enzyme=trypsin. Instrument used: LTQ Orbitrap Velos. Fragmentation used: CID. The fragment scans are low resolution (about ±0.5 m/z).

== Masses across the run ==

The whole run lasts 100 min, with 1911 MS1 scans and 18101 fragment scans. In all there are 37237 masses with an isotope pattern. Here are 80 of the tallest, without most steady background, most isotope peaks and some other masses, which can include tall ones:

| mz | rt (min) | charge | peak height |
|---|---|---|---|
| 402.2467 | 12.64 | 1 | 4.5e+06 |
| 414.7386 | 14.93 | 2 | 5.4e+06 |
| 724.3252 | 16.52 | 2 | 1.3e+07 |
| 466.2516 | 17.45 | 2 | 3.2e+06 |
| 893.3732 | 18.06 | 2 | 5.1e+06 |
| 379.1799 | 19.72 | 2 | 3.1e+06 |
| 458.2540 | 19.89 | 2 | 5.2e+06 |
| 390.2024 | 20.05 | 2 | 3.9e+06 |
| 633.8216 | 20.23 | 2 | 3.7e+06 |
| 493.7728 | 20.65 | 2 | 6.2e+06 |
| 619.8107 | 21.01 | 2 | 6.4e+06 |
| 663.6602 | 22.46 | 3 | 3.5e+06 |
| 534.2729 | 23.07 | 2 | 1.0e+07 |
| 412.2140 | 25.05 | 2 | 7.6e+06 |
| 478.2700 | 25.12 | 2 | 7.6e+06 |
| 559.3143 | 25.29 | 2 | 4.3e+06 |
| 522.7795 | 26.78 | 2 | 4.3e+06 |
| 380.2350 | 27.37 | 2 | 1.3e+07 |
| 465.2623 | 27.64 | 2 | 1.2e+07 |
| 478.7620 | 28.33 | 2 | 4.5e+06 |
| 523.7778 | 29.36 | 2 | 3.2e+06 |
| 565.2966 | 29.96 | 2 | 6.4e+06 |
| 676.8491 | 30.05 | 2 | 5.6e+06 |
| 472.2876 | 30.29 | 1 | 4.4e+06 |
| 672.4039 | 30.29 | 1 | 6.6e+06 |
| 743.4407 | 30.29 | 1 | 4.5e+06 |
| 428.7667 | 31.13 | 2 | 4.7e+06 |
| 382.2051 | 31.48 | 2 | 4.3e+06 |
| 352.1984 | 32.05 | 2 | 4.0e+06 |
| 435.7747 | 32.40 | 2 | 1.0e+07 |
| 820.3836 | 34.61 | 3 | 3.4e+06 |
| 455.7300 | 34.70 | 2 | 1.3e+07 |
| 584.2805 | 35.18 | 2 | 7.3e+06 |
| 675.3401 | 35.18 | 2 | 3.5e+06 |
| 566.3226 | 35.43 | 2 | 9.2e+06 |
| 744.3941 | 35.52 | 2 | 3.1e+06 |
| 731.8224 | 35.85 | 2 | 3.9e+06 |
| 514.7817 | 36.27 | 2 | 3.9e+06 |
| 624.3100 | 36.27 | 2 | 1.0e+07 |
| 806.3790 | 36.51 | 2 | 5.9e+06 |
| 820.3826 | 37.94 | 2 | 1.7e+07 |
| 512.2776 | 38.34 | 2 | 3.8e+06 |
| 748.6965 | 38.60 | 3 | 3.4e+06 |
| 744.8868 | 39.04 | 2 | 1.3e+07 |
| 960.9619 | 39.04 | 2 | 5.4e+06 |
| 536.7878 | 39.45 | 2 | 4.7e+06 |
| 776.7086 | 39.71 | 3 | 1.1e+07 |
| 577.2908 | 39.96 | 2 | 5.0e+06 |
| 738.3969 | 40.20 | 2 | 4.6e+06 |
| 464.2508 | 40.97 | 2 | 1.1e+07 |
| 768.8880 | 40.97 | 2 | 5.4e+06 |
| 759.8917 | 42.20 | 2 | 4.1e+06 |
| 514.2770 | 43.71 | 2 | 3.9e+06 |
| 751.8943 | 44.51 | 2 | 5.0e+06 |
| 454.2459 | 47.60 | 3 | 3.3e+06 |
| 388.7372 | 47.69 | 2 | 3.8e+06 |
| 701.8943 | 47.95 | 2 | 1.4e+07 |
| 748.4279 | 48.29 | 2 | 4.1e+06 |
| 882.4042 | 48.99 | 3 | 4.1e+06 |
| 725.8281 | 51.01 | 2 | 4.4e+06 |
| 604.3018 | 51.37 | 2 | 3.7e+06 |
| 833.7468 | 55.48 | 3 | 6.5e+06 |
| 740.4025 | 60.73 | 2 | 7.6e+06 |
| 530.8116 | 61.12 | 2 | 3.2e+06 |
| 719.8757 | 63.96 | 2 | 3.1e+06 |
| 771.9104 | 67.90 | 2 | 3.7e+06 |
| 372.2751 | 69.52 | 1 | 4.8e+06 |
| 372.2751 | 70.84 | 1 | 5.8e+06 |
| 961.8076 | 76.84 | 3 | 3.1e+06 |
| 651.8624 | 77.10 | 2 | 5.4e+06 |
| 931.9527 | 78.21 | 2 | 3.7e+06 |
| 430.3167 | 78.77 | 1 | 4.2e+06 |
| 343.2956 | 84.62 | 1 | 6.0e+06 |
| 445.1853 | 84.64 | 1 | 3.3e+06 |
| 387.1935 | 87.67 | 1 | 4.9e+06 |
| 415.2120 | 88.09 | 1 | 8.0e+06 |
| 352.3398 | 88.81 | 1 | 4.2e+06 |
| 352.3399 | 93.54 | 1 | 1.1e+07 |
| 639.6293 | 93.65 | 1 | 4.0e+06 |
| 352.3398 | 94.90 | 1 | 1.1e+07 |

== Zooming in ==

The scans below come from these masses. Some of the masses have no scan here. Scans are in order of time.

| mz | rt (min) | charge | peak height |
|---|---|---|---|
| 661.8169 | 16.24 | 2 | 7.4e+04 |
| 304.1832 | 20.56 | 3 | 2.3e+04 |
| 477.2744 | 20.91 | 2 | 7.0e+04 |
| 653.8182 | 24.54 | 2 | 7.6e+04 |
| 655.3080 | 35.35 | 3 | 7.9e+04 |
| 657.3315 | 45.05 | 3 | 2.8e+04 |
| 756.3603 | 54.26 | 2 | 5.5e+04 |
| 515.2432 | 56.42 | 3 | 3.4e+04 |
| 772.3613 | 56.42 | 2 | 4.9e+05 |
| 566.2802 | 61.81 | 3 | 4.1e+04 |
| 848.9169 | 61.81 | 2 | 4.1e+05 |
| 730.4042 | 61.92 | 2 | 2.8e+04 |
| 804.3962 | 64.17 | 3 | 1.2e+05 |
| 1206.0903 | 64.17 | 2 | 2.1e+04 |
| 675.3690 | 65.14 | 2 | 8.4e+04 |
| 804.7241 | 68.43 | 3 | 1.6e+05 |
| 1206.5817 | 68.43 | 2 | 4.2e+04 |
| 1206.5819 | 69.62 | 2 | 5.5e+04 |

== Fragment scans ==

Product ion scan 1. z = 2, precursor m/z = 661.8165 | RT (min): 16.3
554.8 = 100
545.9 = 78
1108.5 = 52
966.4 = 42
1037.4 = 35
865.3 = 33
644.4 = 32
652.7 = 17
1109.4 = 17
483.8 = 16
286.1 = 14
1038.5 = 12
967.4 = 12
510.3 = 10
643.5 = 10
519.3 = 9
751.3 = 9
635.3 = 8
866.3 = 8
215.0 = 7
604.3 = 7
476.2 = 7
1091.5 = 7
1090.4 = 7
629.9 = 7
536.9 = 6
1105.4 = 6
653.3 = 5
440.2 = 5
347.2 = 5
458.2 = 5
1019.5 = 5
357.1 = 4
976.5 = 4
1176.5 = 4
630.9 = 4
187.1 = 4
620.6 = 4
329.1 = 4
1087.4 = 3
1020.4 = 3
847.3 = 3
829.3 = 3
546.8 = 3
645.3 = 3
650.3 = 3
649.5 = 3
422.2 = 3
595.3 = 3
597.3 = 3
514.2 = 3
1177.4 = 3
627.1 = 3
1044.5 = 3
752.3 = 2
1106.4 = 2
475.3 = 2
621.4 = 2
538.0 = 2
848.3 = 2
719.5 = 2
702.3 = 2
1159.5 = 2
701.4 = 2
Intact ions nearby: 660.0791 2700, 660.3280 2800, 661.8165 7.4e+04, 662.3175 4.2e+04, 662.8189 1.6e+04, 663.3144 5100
Leading candidate: TIAATNM(+15.99)QEEAK
Match probability: 99%
Ions assigned:
- a2, 187.1
- b2, 215.0
- b3, 286.1
- y3, 347.2
- b4, 357.1
- b5-H2O, 440.2
- y4, 476.2
- y8²⁺, 483.8
- y9-H2O²⁺, 510.3
- y9²⁺, 519.3
- y10-H2O²⁺, 545.9
- y10²⁺, 554.8
- y5, 604.3
- precursor-H2O²⁺, 652.7
- b7-H2O, 701.4
- b7-NH3, 702.3
- y6, 751.3
- y6 iso1, 752.3
- b8-H2O, 829.3
- y7, 865.3
- y7 iso1, 866.3
- y8, 966.4
- y8 iso1, 967.4
- b9, 976.5
- y9-H2O, 1019.5
- y9, 1037.4
- y9 iso1, 1038.5
- b10-H2O, 1087.4
- y10-H2O, 1090.4
- y10-NH3, 1091.5
- b10, 1105.4
- b10 iso1, 1106.4
- y10, 1108.5
- y10 iso1, 1109.4
- b11-NH3, 1159.5
- b11, 1176.5
- b11 iso1, 1177.4

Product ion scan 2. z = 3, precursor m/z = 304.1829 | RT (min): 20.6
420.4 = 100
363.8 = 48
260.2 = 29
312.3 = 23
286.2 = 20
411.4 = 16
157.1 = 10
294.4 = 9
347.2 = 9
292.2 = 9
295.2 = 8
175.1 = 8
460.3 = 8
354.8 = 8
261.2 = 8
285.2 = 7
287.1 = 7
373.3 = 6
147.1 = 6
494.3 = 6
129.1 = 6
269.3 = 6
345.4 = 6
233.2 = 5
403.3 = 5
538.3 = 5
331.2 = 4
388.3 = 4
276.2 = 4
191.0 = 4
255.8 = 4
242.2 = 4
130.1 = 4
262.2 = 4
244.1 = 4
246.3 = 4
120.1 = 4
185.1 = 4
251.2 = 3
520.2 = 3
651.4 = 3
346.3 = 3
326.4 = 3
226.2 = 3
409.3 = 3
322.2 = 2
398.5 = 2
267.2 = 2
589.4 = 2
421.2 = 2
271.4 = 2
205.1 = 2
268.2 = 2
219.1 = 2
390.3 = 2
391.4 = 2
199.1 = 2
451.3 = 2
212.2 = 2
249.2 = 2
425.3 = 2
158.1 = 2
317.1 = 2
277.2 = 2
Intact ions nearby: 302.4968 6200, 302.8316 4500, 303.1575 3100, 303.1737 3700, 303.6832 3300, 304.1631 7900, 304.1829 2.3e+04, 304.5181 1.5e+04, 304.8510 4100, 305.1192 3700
Leading candidate: ALHESIIK
Match probability: 99%
Ions assigned:
- y1, 147.1
- a2, 157.1
- b2, 185.1
- y2, 260.2
- y5-H2O²⁺, 286.2
- b3, 322.2
- y6²⁺, 363.8
- y3, 373.3
- y7-H2O²⁺, 411.4
- y7²⁺, 420.4
- b4, 451.3
- y4, 460.3
- b5, 538.3
- y5, 589.4
- b6, 651.4

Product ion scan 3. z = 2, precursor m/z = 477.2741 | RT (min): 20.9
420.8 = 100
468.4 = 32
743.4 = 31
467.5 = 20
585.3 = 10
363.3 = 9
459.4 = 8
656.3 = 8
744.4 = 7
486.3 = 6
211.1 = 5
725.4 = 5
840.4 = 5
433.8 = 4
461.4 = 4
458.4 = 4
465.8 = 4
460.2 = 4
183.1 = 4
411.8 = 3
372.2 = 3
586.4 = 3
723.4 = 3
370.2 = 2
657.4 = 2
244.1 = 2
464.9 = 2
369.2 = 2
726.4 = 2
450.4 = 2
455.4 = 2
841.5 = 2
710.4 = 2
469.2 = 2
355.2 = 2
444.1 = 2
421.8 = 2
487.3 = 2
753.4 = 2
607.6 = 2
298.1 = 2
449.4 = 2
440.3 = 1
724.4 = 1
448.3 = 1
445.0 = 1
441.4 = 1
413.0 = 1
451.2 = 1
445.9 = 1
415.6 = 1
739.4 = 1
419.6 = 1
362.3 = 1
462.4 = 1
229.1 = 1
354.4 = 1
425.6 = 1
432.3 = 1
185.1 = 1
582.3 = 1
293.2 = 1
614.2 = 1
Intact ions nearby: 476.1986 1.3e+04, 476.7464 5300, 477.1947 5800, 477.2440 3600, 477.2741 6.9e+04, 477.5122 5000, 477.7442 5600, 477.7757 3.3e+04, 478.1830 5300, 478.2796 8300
Leading candidate: LPSAVNQPK
Match probability: 99%
Ions assigned:
- a2, 183.1
- b2, 211.1
- y2, 244.1
- y7-H2O²⁺, 363.3
- b4, 369.2
- y3, 372.2
- y8²⁺, 420.8
- b5-H2O, 450.4
- precursor-H2O²⁺, 468.4
- y4, 486.3
- y4 iso1, 487.3
- y5, 585.3
- y5 iso1, 586.4
- y6, 656.3
- y6 iso1, 657.4
- y7-H2O, 725.4
- y7, 743.4
- y7 iso1, 744.4
- y8, 840.4
- y8 iso1, 841.5

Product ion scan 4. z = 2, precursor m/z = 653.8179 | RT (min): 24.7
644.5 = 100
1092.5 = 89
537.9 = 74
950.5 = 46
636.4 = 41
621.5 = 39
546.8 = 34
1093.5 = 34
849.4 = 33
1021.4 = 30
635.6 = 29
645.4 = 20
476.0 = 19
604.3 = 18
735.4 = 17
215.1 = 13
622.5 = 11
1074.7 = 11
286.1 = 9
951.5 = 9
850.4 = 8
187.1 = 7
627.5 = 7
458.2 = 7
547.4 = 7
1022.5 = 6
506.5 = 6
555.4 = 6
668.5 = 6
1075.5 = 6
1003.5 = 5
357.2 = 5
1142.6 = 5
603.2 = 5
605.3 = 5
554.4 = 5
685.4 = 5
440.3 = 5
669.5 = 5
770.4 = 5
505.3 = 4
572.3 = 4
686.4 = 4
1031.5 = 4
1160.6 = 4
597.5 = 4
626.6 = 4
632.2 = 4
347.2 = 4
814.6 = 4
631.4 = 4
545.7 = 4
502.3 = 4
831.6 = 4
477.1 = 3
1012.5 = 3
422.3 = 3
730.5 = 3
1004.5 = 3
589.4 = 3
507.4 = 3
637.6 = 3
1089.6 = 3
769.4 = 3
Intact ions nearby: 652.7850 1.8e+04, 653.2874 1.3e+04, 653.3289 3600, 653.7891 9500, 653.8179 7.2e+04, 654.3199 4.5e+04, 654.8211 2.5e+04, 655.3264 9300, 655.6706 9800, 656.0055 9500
Relative to scan 1, this peptide measures about 16.00 Da lighter. Recurring here: that scan's b2, b3, b4, y3 and y5. Shifted by that mass: scan 1's b11 to 1160.6, y6 to 735.4, y7 to 849.4, y8 to 950.5, y9 to 1021.4.
Leading candidate: TIAATNMQEEAK
Match probability: 99%
Ions assigned:
- a2, 187.1
- b2, 215.1
- b3, 286.1
- y3, 347.2
- b4, 357.2
- b5-H2O, 440.3
- y8²⁺ or y4, 476.0
- y10-H2O²⁺, 537.9
- y10²⁺, 546.8
- b6-H2O, 554.4
- b6, 572.3
- y5, 604.3
- y5 iso1, 605.3
- precursor-H2O²⁺, 644.5
- b7-H2O, 685.4
- y6, 735.4
- y7, 849.4
- y7 iso1, 850.4
- y8, 950.5
- y8 iso1, 951.5
- y9-H2O, 1003.5
- y9, 1021.4
- y9 iso1, 1022.5
- y10, 1092.5
- y10 iso1, 1093.5
- b11-H2O, 1142.6
- b11, 1160.6

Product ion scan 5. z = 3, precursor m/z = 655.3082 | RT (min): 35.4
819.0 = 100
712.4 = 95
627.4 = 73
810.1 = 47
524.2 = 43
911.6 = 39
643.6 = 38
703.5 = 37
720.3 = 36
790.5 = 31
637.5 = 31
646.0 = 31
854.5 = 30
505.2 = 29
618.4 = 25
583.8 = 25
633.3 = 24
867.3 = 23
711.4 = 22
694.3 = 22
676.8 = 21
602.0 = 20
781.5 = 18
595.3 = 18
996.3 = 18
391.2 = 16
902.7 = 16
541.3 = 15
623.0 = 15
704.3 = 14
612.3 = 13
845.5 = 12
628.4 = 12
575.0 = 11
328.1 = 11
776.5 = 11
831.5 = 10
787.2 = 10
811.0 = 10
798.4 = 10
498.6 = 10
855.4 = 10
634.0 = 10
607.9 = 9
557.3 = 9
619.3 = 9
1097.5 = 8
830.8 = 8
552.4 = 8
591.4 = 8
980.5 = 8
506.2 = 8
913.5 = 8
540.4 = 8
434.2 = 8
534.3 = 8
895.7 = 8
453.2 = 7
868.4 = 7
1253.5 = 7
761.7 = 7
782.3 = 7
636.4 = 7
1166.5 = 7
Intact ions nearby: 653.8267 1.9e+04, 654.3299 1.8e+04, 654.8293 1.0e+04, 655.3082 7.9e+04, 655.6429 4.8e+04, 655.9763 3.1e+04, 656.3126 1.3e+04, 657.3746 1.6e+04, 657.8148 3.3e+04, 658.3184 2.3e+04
Leading candidate: AANAGGVAVSGLEM(+15.99)SQNSER
Match probability: 99%
Ions assigned:
- b4, 328.1
- y3, 391.2
- y7²⁺, 434.2
- y4, 505.2
- y4 iso1, 506.2
- b7-NH3, 524.2
- b13-H2O²⁺, 540.4
- b7, 541.3
- y10²⁺, 583.8
- b8-NH3, 595.3
- b8, 612.3
- b14²⁺, 623.0
- y11²⁺, 627.4
- y5, 633.3
- y12²⁺, 676.8
- b9-NH3, 694.3
- b9, 711.4
- y13²⁺, 712.4
- y6, 720.3
- y14²⁺, 761.7
- y15²⁺, 790.5
- b10, 798.4
- y16²⁺, 819.0
- b18²⁺, 830.8
- y17-H2O²⁺, 845.5
- y17²⁺, 854.5
- y7, 867.3
- y7 iso1, 868.4
- b19²⁺, 895.7
- y18²⁺, 911.6
- y8, 996.3
- b13, 1097.5
- y10, 1166.5
- y11, 1253.5

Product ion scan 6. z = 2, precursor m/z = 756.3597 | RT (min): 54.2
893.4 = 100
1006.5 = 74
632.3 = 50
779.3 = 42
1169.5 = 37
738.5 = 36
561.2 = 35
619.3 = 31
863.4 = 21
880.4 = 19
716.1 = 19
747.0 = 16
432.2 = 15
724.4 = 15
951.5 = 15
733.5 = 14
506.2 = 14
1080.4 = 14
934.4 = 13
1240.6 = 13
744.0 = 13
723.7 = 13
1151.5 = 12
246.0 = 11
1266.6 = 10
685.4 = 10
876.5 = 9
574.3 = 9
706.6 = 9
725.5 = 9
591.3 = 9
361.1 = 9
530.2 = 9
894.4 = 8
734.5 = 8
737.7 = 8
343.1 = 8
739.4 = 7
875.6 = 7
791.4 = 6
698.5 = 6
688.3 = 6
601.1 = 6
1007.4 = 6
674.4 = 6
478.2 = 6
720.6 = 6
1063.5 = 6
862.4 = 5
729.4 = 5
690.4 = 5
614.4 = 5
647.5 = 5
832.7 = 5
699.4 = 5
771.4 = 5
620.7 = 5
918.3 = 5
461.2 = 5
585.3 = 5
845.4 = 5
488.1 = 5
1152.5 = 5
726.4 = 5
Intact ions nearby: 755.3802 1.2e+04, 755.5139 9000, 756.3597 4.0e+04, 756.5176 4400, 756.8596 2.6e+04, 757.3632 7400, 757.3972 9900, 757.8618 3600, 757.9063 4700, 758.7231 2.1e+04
Leading candidate: AAEAYLNFAEADAR
Match probability: 99%
Ions assigned:
- y2, 246.0
- y3, 361.1
- y4, 432.2
- a5, 478.2
- b5-H2O, 488.1
- b5, 506.2
- y5, 561.2
- y10²⁺, 585.3
- a6, 591.3
- y6-H2O, 614.4
- b6, 619.3
- y6, 632.3
- y12²⁺, 685.4
- y7, 779.3
- b8-H2O, 862.4
- b8-NH3, 863.4
- b8, 880.4
- y8, 893.4
- y8 iso1, 894.4
- b9-NH3, 934.4
- b9, 951.5
- y9, 1006.5
- y9 iso1, 1007.4
- b10-NH3, 1063.5
- b10, 1080.4
- b11, 1151.5
- y10, 1169.5
- y11, 1240.6
- b12, 1266.6

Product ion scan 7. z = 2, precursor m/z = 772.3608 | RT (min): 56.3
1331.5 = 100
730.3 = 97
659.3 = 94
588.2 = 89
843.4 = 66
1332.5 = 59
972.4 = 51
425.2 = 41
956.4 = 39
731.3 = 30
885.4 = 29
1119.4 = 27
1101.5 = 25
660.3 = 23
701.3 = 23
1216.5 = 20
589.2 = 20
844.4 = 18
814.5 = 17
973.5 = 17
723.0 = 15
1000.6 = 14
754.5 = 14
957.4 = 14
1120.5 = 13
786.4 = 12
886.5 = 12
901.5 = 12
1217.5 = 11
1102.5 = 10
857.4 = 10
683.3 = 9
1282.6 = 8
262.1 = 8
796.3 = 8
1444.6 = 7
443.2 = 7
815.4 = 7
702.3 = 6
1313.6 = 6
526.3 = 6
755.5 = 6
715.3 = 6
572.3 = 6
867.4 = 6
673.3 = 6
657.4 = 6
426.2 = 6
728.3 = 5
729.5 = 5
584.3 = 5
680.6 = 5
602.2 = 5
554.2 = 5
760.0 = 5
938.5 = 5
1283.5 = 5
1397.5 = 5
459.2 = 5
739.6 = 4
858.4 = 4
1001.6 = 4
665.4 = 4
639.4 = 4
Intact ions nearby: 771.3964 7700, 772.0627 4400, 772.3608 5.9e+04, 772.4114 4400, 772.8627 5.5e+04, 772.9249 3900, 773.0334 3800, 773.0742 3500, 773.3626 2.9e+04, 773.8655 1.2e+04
Leading candidate: VLDDEELAAYYDK
Match probability: 99%
Ions assigned:
- y2, 262.1
- y3, 425.2
- b4, 443.2
- b5-H2O, 554.2
- b5, 572.3
- y4, 588.2
- y4 iso1, 589.2
- y11-H2O²⁺, 657.4
- y5, 659.3
- y5 iso1, 660.3
- a6, 673.3
- b6-H2O, 683.3
- b6, 701.3
- b6 iso1, 702.3
- y12²⁺, 723.0
- y6, 730.3
- y6 iso1, 731.3
- b7-H2O, 796.3
- b7, 814.5
- b7 iso1, 815.4
- y7, 843.4
- y7 iso1, 844.4
- a8, 857.4
- b8-H2O, 867.4
- b8, 885.4
- b8 iso1, 886.5
- b9-H2O, 938.5
- b9, 956.4
- b9 iso1, 957.4
- y8, 972.4
- y8 iso1, 973.5
- y9, 1101.5
- y9 iso1, 1102.5
- b10, 1119.4
- b10 iso1, 1120.5
- y10, 1216.5
- y10 iso1, 1217.5
- b11, 1282.6
- b11 iso1, 1283.5
- y11-H2O, 1313.6
- y11, 1331.5
- y11 iso1, 1332.5
- b12, 1397.5
- y12, 1444.6

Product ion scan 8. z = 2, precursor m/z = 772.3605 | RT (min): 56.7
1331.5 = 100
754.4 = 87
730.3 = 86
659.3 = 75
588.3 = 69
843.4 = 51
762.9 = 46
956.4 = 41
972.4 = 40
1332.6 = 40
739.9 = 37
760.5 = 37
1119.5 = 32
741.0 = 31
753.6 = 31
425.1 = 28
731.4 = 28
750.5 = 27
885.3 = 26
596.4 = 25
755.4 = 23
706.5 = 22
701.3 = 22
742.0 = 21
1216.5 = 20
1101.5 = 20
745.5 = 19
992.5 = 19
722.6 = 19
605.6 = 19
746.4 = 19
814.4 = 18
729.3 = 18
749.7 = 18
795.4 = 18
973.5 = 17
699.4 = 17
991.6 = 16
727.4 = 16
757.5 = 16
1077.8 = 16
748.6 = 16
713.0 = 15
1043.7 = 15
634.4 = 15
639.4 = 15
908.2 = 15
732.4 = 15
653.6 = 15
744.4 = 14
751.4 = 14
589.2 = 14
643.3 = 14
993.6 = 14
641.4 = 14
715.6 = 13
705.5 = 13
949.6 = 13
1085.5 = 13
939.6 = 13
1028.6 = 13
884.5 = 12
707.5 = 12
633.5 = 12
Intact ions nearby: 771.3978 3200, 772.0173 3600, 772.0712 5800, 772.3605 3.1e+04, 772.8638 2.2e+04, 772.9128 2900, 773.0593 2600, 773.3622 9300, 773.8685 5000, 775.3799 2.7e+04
Same precursor as scan 7 and at about the same time. The peaks in common include scan 7's y4, y5, y6, y7, y8, y9, y10 and y11.
Leading candidate: VLDDEELAAYYDK
Match probability: 99%
Ions assigned:
- y3 or b4-H2O, 425.1
- y4, 588.3
- y4 iso1, 589.2
- y5, 659.3
- b6, 701.3
- y6, 730.3
- y6 iso1, 731.4
- b7, 814.4
- y7, 843.4
- b8, 885.3
- b9, 956.4
- y8, 972.4
- y8 iso1, 973.5
- y9, 1101.5
- b10, 1119.5
- y10, 1216.5
- y11, 1331.5
- y11 iso1, 1332.6

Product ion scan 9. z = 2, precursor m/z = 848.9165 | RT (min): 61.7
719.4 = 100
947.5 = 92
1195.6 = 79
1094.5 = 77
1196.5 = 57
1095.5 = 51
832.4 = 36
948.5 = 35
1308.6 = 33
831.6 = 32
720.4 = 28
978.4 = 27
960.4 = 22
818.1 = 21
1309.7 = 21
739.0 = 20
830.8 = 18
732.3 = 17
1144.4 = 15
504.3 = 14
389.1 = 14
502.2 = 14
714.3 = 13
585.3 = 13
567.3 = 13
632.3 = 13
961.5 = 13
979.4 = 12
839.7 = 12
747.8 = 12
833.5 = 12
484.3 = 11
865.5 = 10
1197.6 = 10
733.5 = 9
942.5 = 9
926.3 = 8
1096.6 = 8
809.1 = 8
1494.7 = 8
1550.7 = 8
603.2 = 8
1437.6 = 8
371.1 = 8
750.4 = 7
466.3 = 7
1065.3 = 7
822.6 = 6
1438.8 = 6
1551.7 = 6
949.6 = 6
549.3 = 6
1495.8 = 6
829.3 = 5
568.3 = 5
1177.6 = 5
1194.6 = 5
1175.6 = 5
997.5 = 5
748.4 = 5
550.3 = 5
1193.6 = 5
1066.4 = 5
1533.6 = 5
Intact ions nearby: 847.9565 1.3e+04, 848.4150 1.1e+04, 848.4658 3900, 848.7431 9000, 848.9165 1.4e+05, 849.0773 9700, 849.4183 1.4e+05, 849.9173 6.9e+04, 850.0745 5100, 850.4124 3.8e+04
Leading candidate: TTGELTFDISQDEIK
Match probability: 99%
Ions assigned:
- b4-H2O, 371.1
- b4 or y3, 389.1
- b5-H2O, 484.3
- b5, 502.2
- y4, 504.3
- b6-H2O, 585.3
- b6, 603.2
- y5, 632.3
- y6, 719.4
- y6 iso1, 720.4
- b7-H2O, 732.3
- b7-H2O iso1, 733.5
- y13-H2O²⁺, 739.0
- y13²⁺, 747.8
- b7, 750.4
- y7, 832.4
- y7 iso1, 833.5
- b8, 865.5
- y8, 947.5
- y8 iso1, 948.5
- b9-H2O, 960.4
- b9-H2O iso1, 961.5
- b9, 978.4
- b9 iso1, 979.4
- y9, 1094.5
- y9 iso1, 1095.5
- b11-H2O, 1175.6
- y10-H2O, 1177.6
- b11, 1193.6
- y10, 1195.6
- y10 iso1, 1196.5
- y11 or b12, 1308.6
- y13, 1494.7
- y13 iso1, 1495.8
- b14-NH3, 1533.6
- b14, 1550.7
- b14 iso1, 1551.7

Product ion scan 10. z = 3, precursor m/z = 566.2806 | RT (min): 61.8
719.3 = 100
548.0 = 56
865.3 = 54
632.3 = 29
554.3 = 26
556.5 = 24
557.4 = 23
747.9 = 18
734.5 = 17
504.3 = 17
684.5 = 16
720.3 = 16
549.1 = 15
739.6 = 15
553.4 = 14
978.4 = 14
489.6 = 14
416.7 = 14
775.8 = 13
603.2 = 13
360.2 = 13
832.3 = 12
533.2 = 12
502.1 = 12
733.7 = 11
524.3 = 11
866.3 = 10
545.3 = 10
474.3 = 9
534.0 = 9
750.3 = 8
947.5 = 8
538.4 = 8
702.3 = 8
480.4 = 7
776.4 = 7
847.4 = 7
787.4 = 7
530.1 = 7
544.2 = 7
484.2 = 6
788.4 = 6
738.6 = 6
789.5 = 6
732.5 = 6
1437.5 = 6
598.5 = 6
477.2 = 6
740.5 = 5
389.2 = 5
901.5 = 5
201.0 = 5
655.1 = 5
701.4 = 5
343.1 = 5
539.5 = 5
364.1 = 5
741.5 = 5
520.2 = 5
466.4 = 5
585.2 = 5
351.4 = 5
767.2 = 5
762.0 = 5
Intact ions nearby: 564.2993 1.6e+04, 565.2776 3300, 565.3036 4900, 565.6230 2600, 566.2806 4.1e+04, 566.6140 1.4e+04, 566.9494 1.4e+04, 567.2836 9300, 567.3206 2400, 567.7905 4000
Same neutral mass as scan 9, in a different charge state and at about the same time. Recurring here: that scan's b7, b8, b9, y4, y5, y7, y8 and y13²⁺.
Leading candidate: TTGELTFDISQDEIK
Match probability: 99%
Ions assigned:
- y6²⁺, 360.2
- y7²⁺, 416.7
- y8²⁺, 474.3
- b5-H2O, 484.2
- b9²⁺, 489.6
- b5, 502.1
- y4, 504.3
- b10-H2O²⁺, 524.3
- b10²⁺, 533.2
- y9²⁺, 548.0
- b6-H2O, 585.2
- b6, 603.2
- y5, 632.3
- y6-NH3, 702.3
- y13²⁺, 747.9
- b7, 750.3
- b14²⁺, 775.8
- y7, 832.3
- b8-H2O, 847.4
- b8, 865.3
- b8 iso1, 866.3
- y8, 947.5
- b9, 978.4

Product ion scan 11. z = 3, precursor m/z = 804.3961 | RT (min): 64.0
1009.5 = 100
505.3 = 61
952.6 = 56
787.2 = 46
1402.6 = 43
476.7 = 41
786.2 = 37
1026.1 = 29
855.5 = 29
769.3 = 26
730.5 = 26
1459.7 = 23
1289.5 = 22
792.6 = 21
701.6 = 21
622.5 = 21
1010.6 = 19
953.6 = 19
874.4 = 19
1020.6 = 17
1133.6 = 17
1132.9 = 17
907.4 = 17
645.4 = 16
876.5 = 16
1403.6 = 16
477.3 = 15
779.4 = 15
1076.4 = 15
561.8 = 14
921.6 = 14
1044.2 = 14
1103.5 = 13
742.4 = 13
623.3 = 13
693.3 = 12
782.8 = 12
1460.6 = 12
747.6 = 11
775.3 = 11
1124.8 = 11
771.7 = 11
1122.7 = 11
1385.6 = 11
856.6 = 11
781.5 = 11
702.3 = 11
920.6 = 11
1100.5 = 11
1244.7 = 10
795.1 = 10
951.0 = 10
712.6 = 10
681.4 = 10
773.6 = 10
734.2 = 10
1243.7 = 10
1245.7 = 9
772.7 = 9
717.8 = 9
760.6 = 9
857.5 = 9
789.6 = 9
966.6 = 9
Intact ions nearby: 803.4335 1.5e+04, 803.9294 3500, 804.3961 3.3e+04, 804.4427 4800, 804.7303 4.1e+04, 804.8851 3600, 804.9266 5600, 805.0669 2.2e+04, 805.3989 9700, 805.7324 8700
Leading candidate: NFVNGQDVNDWIGPPNNNGVIK
Match probability: 90%
Ions assigned:
- y9²⁺, 476.7
- y10²⁺, 505.3
- y11²⁺, 561.8
- b11²⁺, 645.4
- b12²⁺, 702.3
- y13²⁺, 712.6
- b13²⁺, 730.5
- y14²⁺, 769.3
- b7, 775.3
- y8, 855.5
- y8 iso1, 856.6
- b8, 874.4
- y16²⁺, 876.5
- y9, 952.6
- y9 iso1, 953.6
- y10, 1009.5
- y10 iso1, 1010.6
- y19²⁺, 1026.1
- b10, 1103.5
- y11, 1122.7
- b11, 1289.5
- b12, 1402.6
- b12 iso1, 1403.6
- b13, 1459.7
- b13 iso1, 1460.6

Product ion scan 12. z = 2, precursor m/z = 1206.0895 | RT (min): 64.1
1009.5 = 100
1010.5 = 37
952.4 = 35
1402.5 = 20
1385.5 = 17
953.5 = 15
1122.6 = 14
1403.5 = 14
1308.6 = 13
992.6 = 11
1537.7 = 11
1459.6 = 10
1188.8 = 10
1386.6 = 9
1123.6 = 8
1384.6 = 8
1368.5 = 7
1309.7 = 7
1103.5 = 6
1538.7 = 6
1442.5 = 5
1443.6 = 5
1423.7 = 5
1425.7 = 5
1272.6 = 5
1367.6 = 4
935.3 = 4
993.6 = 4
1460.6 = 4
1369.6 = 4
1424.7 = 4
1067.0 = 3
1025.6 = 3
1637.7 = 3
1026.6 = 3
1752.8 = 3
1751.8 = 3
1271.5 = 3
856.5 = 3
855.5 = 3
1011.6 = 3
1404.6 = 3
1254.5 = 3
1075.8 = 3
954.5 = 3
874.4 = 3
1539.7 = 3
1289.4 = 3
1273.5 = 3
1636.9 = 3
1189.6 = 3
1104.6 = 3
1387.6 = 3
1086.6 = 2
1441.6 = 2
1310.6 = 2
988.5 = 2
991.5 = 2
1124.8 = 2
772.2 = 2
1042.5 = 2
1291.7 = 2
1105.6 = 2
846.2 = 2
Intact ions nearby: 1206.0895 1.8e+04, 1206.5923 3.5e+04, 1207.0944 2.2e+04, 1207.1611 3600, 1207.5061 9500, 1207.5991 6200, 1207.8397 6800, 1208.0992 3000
Same neutral mass as scan 11, at another charge and at about the same time. Recurring here: that scan's b10, b11, b12, b13, y8, y9, y10 and y11.
Leading candidate: NFVNGQDVNDWIGPPNNNGVIK
Match probability: 99%
Ions assigned:
- y8, 855.5
- b8-H2O, 856.5
- b8, 874.4
- y9, 952.4
- y9 iso1, 953.5
- b9, 988.5
- y10-H2O, 991.5
- y10-NH3, 992.6
- y10-NH3 iso1, 993.6
- y10, 1009.5
- y10 iso1, 1010.5
- b10, 1103.5
- b10 iso1, 1104.6
- y11, 1122.6
- y11 iso1, 1123.6
- b11-H2O, 1271.5
- b11, 1289.4
- y12-NH3, 1291.7
- y12, 1308.6
- y12 iso1, 1309.7
- b12-H2O, 1384.6
- b12-NH3, 1385.5
- b12-NH3 iso1, 1386.6
- b12, 1402.5
- b12 iso1, 1403.5
- y13, 1423.7
- y13 iso1, 1424.7
- b13-H2O, 1441.6
- b13-NH3, 1442.5
- b13-NH3 iso1, 1443.6
- b13, 1459.6
- b13 iso1, 1460.6
- y14, 1537.7
- y15, 1636.9
- y15 iso1, 1637.7
- y16, 1751.8
- y16 iso1, 1752.8

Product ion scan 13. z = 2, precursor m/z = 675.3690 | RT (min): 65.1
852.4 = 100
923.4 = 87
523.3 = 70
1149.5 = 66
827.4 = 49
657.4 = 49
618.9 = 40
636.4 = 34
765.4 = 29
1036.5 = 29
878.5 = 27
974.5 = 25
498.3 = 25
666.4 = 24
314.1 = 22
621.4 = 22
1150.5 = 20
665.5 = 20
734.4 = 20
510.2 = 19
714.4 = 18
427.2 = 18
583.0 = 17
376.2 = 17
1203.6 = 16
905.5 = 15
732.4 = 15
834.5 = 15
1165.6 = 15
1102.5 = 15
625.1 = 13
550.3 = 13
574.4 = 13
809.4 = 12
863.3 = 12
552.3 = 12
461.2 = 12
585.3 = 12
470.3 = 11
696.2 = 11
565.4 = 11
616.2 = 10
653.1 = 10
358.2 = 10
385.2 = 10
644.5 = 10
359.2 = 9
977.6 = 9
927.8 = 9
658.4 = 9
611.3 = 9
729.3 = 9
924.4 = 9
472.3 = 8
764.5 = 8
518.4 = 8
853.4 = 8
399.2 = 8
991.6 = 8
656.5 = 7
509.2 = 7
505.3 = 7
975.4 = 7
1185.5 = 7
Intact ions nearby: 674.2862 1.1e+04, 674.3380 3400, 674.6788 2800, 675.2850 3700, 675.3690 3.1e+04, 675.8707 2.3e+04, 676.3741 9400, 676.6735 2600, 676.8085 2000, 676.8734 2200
Leading candidate: ALEIASEIFQTK
Match probability: 99%
Ions assigned:
- b3, 314.1
- y3-H2O, 358.2
- y3, 376.2
- a4, 399.2
- b4, 427.2
- a5, 470.3
- b5, 498.3
- y4-H2O, 505.3
- y4, 523.3
- b6, 585.3
- y5, 636.4
- precursor-H2O²⁺, 666.4
- b7-H2O, 696.2
- b7, 714.4
- y6, 765.4
- b8-H2O, 809.4
- b8, 827.4
- y7, 852.4
- y7 iso1, 853.4
- y8-H2O, 905.5
- y8, 923.4
- y8 iso1, 924.4
- b9, 974.5
- b9 iso1, 975.4
- y9, 1036.5
- b10, 1102.5
- y10, 1165.6
- b11-H2O, 1185.5
- b11, 1203.6

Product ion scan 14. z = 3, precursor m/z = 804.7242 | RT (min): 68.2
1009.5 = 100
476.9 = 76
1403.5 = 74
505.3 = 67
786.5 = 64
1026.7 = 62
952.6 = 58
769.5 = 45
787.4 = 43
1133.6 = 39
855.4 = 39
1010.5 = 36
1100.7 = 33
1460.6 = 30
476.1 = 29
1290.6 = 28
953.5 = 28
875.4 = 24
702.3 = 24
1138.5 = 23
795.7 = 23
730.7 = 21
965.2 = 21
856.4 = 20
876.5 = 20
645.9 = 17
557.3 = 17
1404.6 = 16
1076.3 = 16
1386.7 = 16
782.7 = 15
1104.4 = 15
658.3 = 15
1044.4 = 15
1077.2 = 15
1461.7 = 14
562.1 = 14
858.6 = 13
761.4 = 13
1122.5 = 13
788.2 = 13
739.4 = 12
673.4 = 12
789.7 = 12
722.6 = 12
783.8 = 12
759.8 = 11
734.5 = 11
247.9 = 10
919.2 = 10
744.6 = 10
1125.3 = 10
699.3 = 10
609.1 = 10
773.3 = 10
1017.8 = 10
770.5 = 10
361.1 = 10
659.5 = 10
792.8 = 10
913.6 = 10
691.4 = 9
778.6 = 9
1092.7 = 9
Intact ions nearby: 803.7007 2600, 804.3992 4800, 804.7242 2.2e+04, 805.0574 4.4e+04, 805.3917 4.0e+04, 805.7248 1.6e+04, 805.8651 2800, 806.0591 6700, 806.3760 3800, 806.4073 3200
Against scan 11, this peptide measures about 0.98 Da heavier. Recurring here: scan 11's b13²⁺, y8, y9, y9²⁺, y10, y11, y11²⁺ and y14²⁺.
Leading candidate: NFVN(+0.98)GQDVNDWIGPPNNNGVIK
Match probability: 85%
Ions assigned:
- b3, 361.1
- b4, 476.1
- y9²⁺, 476.9
- y10²⁺ or a5, 505.3
- y11²⁺, 562.1
- b11²⁺, 645.9
- b12²⁺, 702.3
- b13²⁺, 730.7
- y14²⁺, 769.5
- y8, 855.4
- y8 iso1, 856.4
- b8, 875.4
- y9, 952.6
- y9 iso1, 953.5
- y10, 1009.5
- y10 iso1, 1010.5
- y19²⁺, 1026.7
- y20²⁺, 1076.3
- b10, 1104.4
- y11, 1122.5
- b21²⁺, 1133.6
- b11, 1290.6
- b12, 1403.5
- b12 iso1, 1404.6
- b13, 1460.6
- b13 iso1, 1461.7

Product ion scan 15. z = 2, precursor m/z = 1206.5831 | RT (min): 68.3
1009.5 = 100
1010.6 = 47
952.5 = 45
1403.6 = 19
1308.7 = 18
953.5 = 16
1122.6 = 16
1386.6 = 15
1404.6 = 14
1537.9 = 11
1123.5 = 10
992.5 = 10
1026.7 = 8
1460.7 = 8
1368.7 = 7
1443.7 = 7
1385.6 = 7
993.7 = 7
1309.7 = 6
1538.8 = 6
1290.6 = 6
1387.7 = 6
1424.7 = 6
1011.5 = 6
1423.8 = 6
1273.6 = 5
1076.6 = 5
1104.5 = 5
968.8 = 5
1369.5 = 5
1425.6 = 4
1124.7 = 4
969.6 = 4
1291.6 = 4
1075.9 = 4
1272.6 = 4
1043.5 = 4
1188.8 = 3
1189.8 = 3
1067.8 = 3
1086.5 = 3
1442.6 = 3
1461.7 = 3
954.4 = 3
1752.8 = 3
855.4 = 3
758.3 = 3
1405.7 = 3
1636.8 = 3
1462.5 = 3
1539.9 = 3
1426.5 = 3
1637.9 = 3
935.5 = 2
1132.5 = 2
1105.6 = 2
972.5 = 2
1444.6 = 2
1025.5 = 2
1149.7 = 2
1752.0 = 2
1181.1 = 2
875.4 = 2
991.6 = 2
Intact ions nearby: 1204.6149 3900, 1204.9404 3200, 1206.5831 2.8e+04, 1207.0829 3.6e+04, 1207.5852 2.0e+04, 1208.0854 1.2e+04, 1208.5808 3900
Same neutral mass as scan 14, in a different charge state and at about the same time. The peaks in common include that scan's b11, b12, b13, y8, y9, y10, y11 and y19²⁺.
Leading candidate: NFVN(+0.98)GQDVNDWIGPPNNNGVIK
Match probability: 80%
Competing matches: NFVNGQ(+0.98)DVNDWIGPPNNNGVIK 10%; NFVNGQDVN(+0.98)DWIGPPNNNGVIK 5%
Ions assigned for the first candidate:
- y8, 855.4
- b8, 875.4
- y9-NH3, 935.5
- y9, 952.5
- y9 iso1, 953.5
- b9-NH3, 972.5
- y10-H2O, 991.6
- y10-NH3, 992.5
- y10-NH3 iso1, 993.7
- y10, 1009.5
- y10 iso1, 1010.6
- y19²⁺, 1026.7
- b10-H2O, 1086.5
- b10, 1104.5
- y11, 1122.6
- y11 iso1, 1123.5
- y21²⁺, 1149.7
- b11-H2O, 1272.6
- b11-NH3, 1273.6
- b11, 1290.6
- y12, 1308.7
- y12 iso1, 1309.7
- b12-H2O, 1385.6
- b12-NH3, 1386.6
- b12-NH3 iso1, 1387.7
- b12, 1403.6
- b12 iso1, 1404.6
- y13, 1423.8
- y13 iso1, 1424.7
- b13-H2O, 1442.6
- b13-NH3, 1443.7
- b13-NH3 iso1, 1444.6
- b13, 1460.7
- b13 iso1, 1461.7
- y14, 1537.9
- y14 iso1, 1538.8
- y16, 1752.0
- y16 iso1, 1752.8

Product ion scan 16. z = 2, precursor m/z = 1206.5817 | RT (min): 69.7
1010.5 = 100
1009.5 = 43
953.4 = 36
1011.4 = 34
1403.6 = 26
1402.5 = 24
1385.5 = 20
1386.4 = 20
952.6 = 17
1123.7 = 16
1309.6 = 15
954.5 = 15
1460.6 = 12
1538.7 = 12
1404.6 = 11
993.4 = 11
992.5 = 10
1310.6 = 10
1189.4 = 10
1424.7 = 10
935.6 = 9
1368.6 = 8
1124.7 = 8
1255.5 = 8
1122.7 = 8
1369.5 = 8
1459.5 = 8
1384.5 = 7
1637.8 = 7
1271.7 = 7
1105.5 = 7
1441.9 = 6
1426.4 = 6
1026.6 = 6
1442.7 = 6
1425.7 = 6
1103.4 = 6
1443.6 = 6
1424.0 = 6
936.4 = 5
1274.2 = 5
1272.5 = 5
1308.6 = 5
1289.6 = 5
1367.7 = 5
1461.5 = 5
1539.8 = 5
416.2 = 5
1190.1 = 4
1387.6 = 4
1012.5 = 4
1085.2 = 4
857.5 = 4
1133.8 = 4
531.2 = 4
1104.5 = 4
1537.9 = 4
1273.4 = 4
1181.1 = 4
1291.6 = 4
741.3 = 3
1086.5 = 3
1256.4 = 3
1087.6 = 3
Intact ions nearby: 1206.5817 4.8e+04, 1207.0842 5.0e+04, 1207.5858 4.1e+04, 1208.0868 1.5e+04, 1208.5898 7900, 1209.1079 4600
Compared with scan 11, this peptide measures about 0.98 Da heavier. Recurring here: that scan's b10, b11, b12 and b13.
Leading candidate: NFVNGQDVNDWIGPPNNN(+0.98)GVIK
Match probability: 80%
Ions assigned:
- y4, 416.2
- y5, 531.2
- y7-H2O, 741.3
- y9-H2O, 935.6
- y9, 953.4
- y9 iso1, 954.5
- y10-H2O, 992.5
- y10-NH3, 993.4
- y10, 1010.5
- y10 iso1, 1011.4
- y19²⁺, 1026.6
- b10-NH3, 1086.5
- b10, 1103.4
- b10 iso1, 1104.5
- y11-H2O, 1105.5
- y11, 1123.7
- y11 iso1, 1124.7
- b11, 1289.6
- y12-H2O, 1291.6
- y12, 1309.6
- y12 iso1, 1310.6
- b12-NH3, 1385.5
- b12-NH3 iso1, 1386.4
- b12, 1402.5
- b12 iso1, 1403.6
- y13, 1424.7
- y13 iso1, 1425.7
- b13, 1459.5
- y14, 1538.7
- y15, 1637.8

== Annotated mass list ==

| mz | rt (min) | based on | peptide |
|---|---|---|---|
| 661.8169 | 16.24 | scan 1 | TIAATNM(+15.99)QEEAK |
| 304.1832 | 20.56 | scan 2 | ALHESIIK |
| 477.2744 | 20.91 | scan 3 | LPSAVNQPK |
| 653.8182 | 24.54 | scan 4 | TIAATNMQEEAK |
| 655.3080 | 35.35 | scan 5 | AANAGGVAVSGLEM(+15.99)SQNSER |
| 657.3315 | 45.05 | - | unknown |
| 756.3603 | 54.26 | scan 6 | AAEAYLNFAEADAR |
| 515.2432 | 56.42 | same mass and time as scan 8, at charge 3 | VLDDEELAAYYDK |
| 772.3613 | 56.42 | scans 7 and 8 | VLDDEELAAYYDK |
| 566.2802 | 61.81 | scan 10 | TTGELTFDISQDEIK |
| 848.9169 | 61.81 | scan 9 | TTGELTFDISQDEIK |
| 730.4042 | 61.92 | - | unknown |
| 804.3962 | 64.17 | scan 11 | NFVNGQDVNDWIGPPNNNGVIK |
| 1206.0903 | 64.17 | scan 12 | NFVNGQDVNDWIGPPNNNGVIK |
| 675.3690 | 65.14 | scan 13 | ALEIASEIFQTK |
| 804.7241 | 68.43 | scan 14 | NFVN(+0.98)GQDVNDWIGPPNNNGVIK |
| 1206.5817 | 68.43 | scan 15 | NFVN(+0.98)GQDVNDWIGPPNNNGVIK (site uncertain) |
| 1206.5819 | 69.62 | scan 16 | NFVNGQDVNDWIGPPNNN(+0.98)GVIK (uncertain) |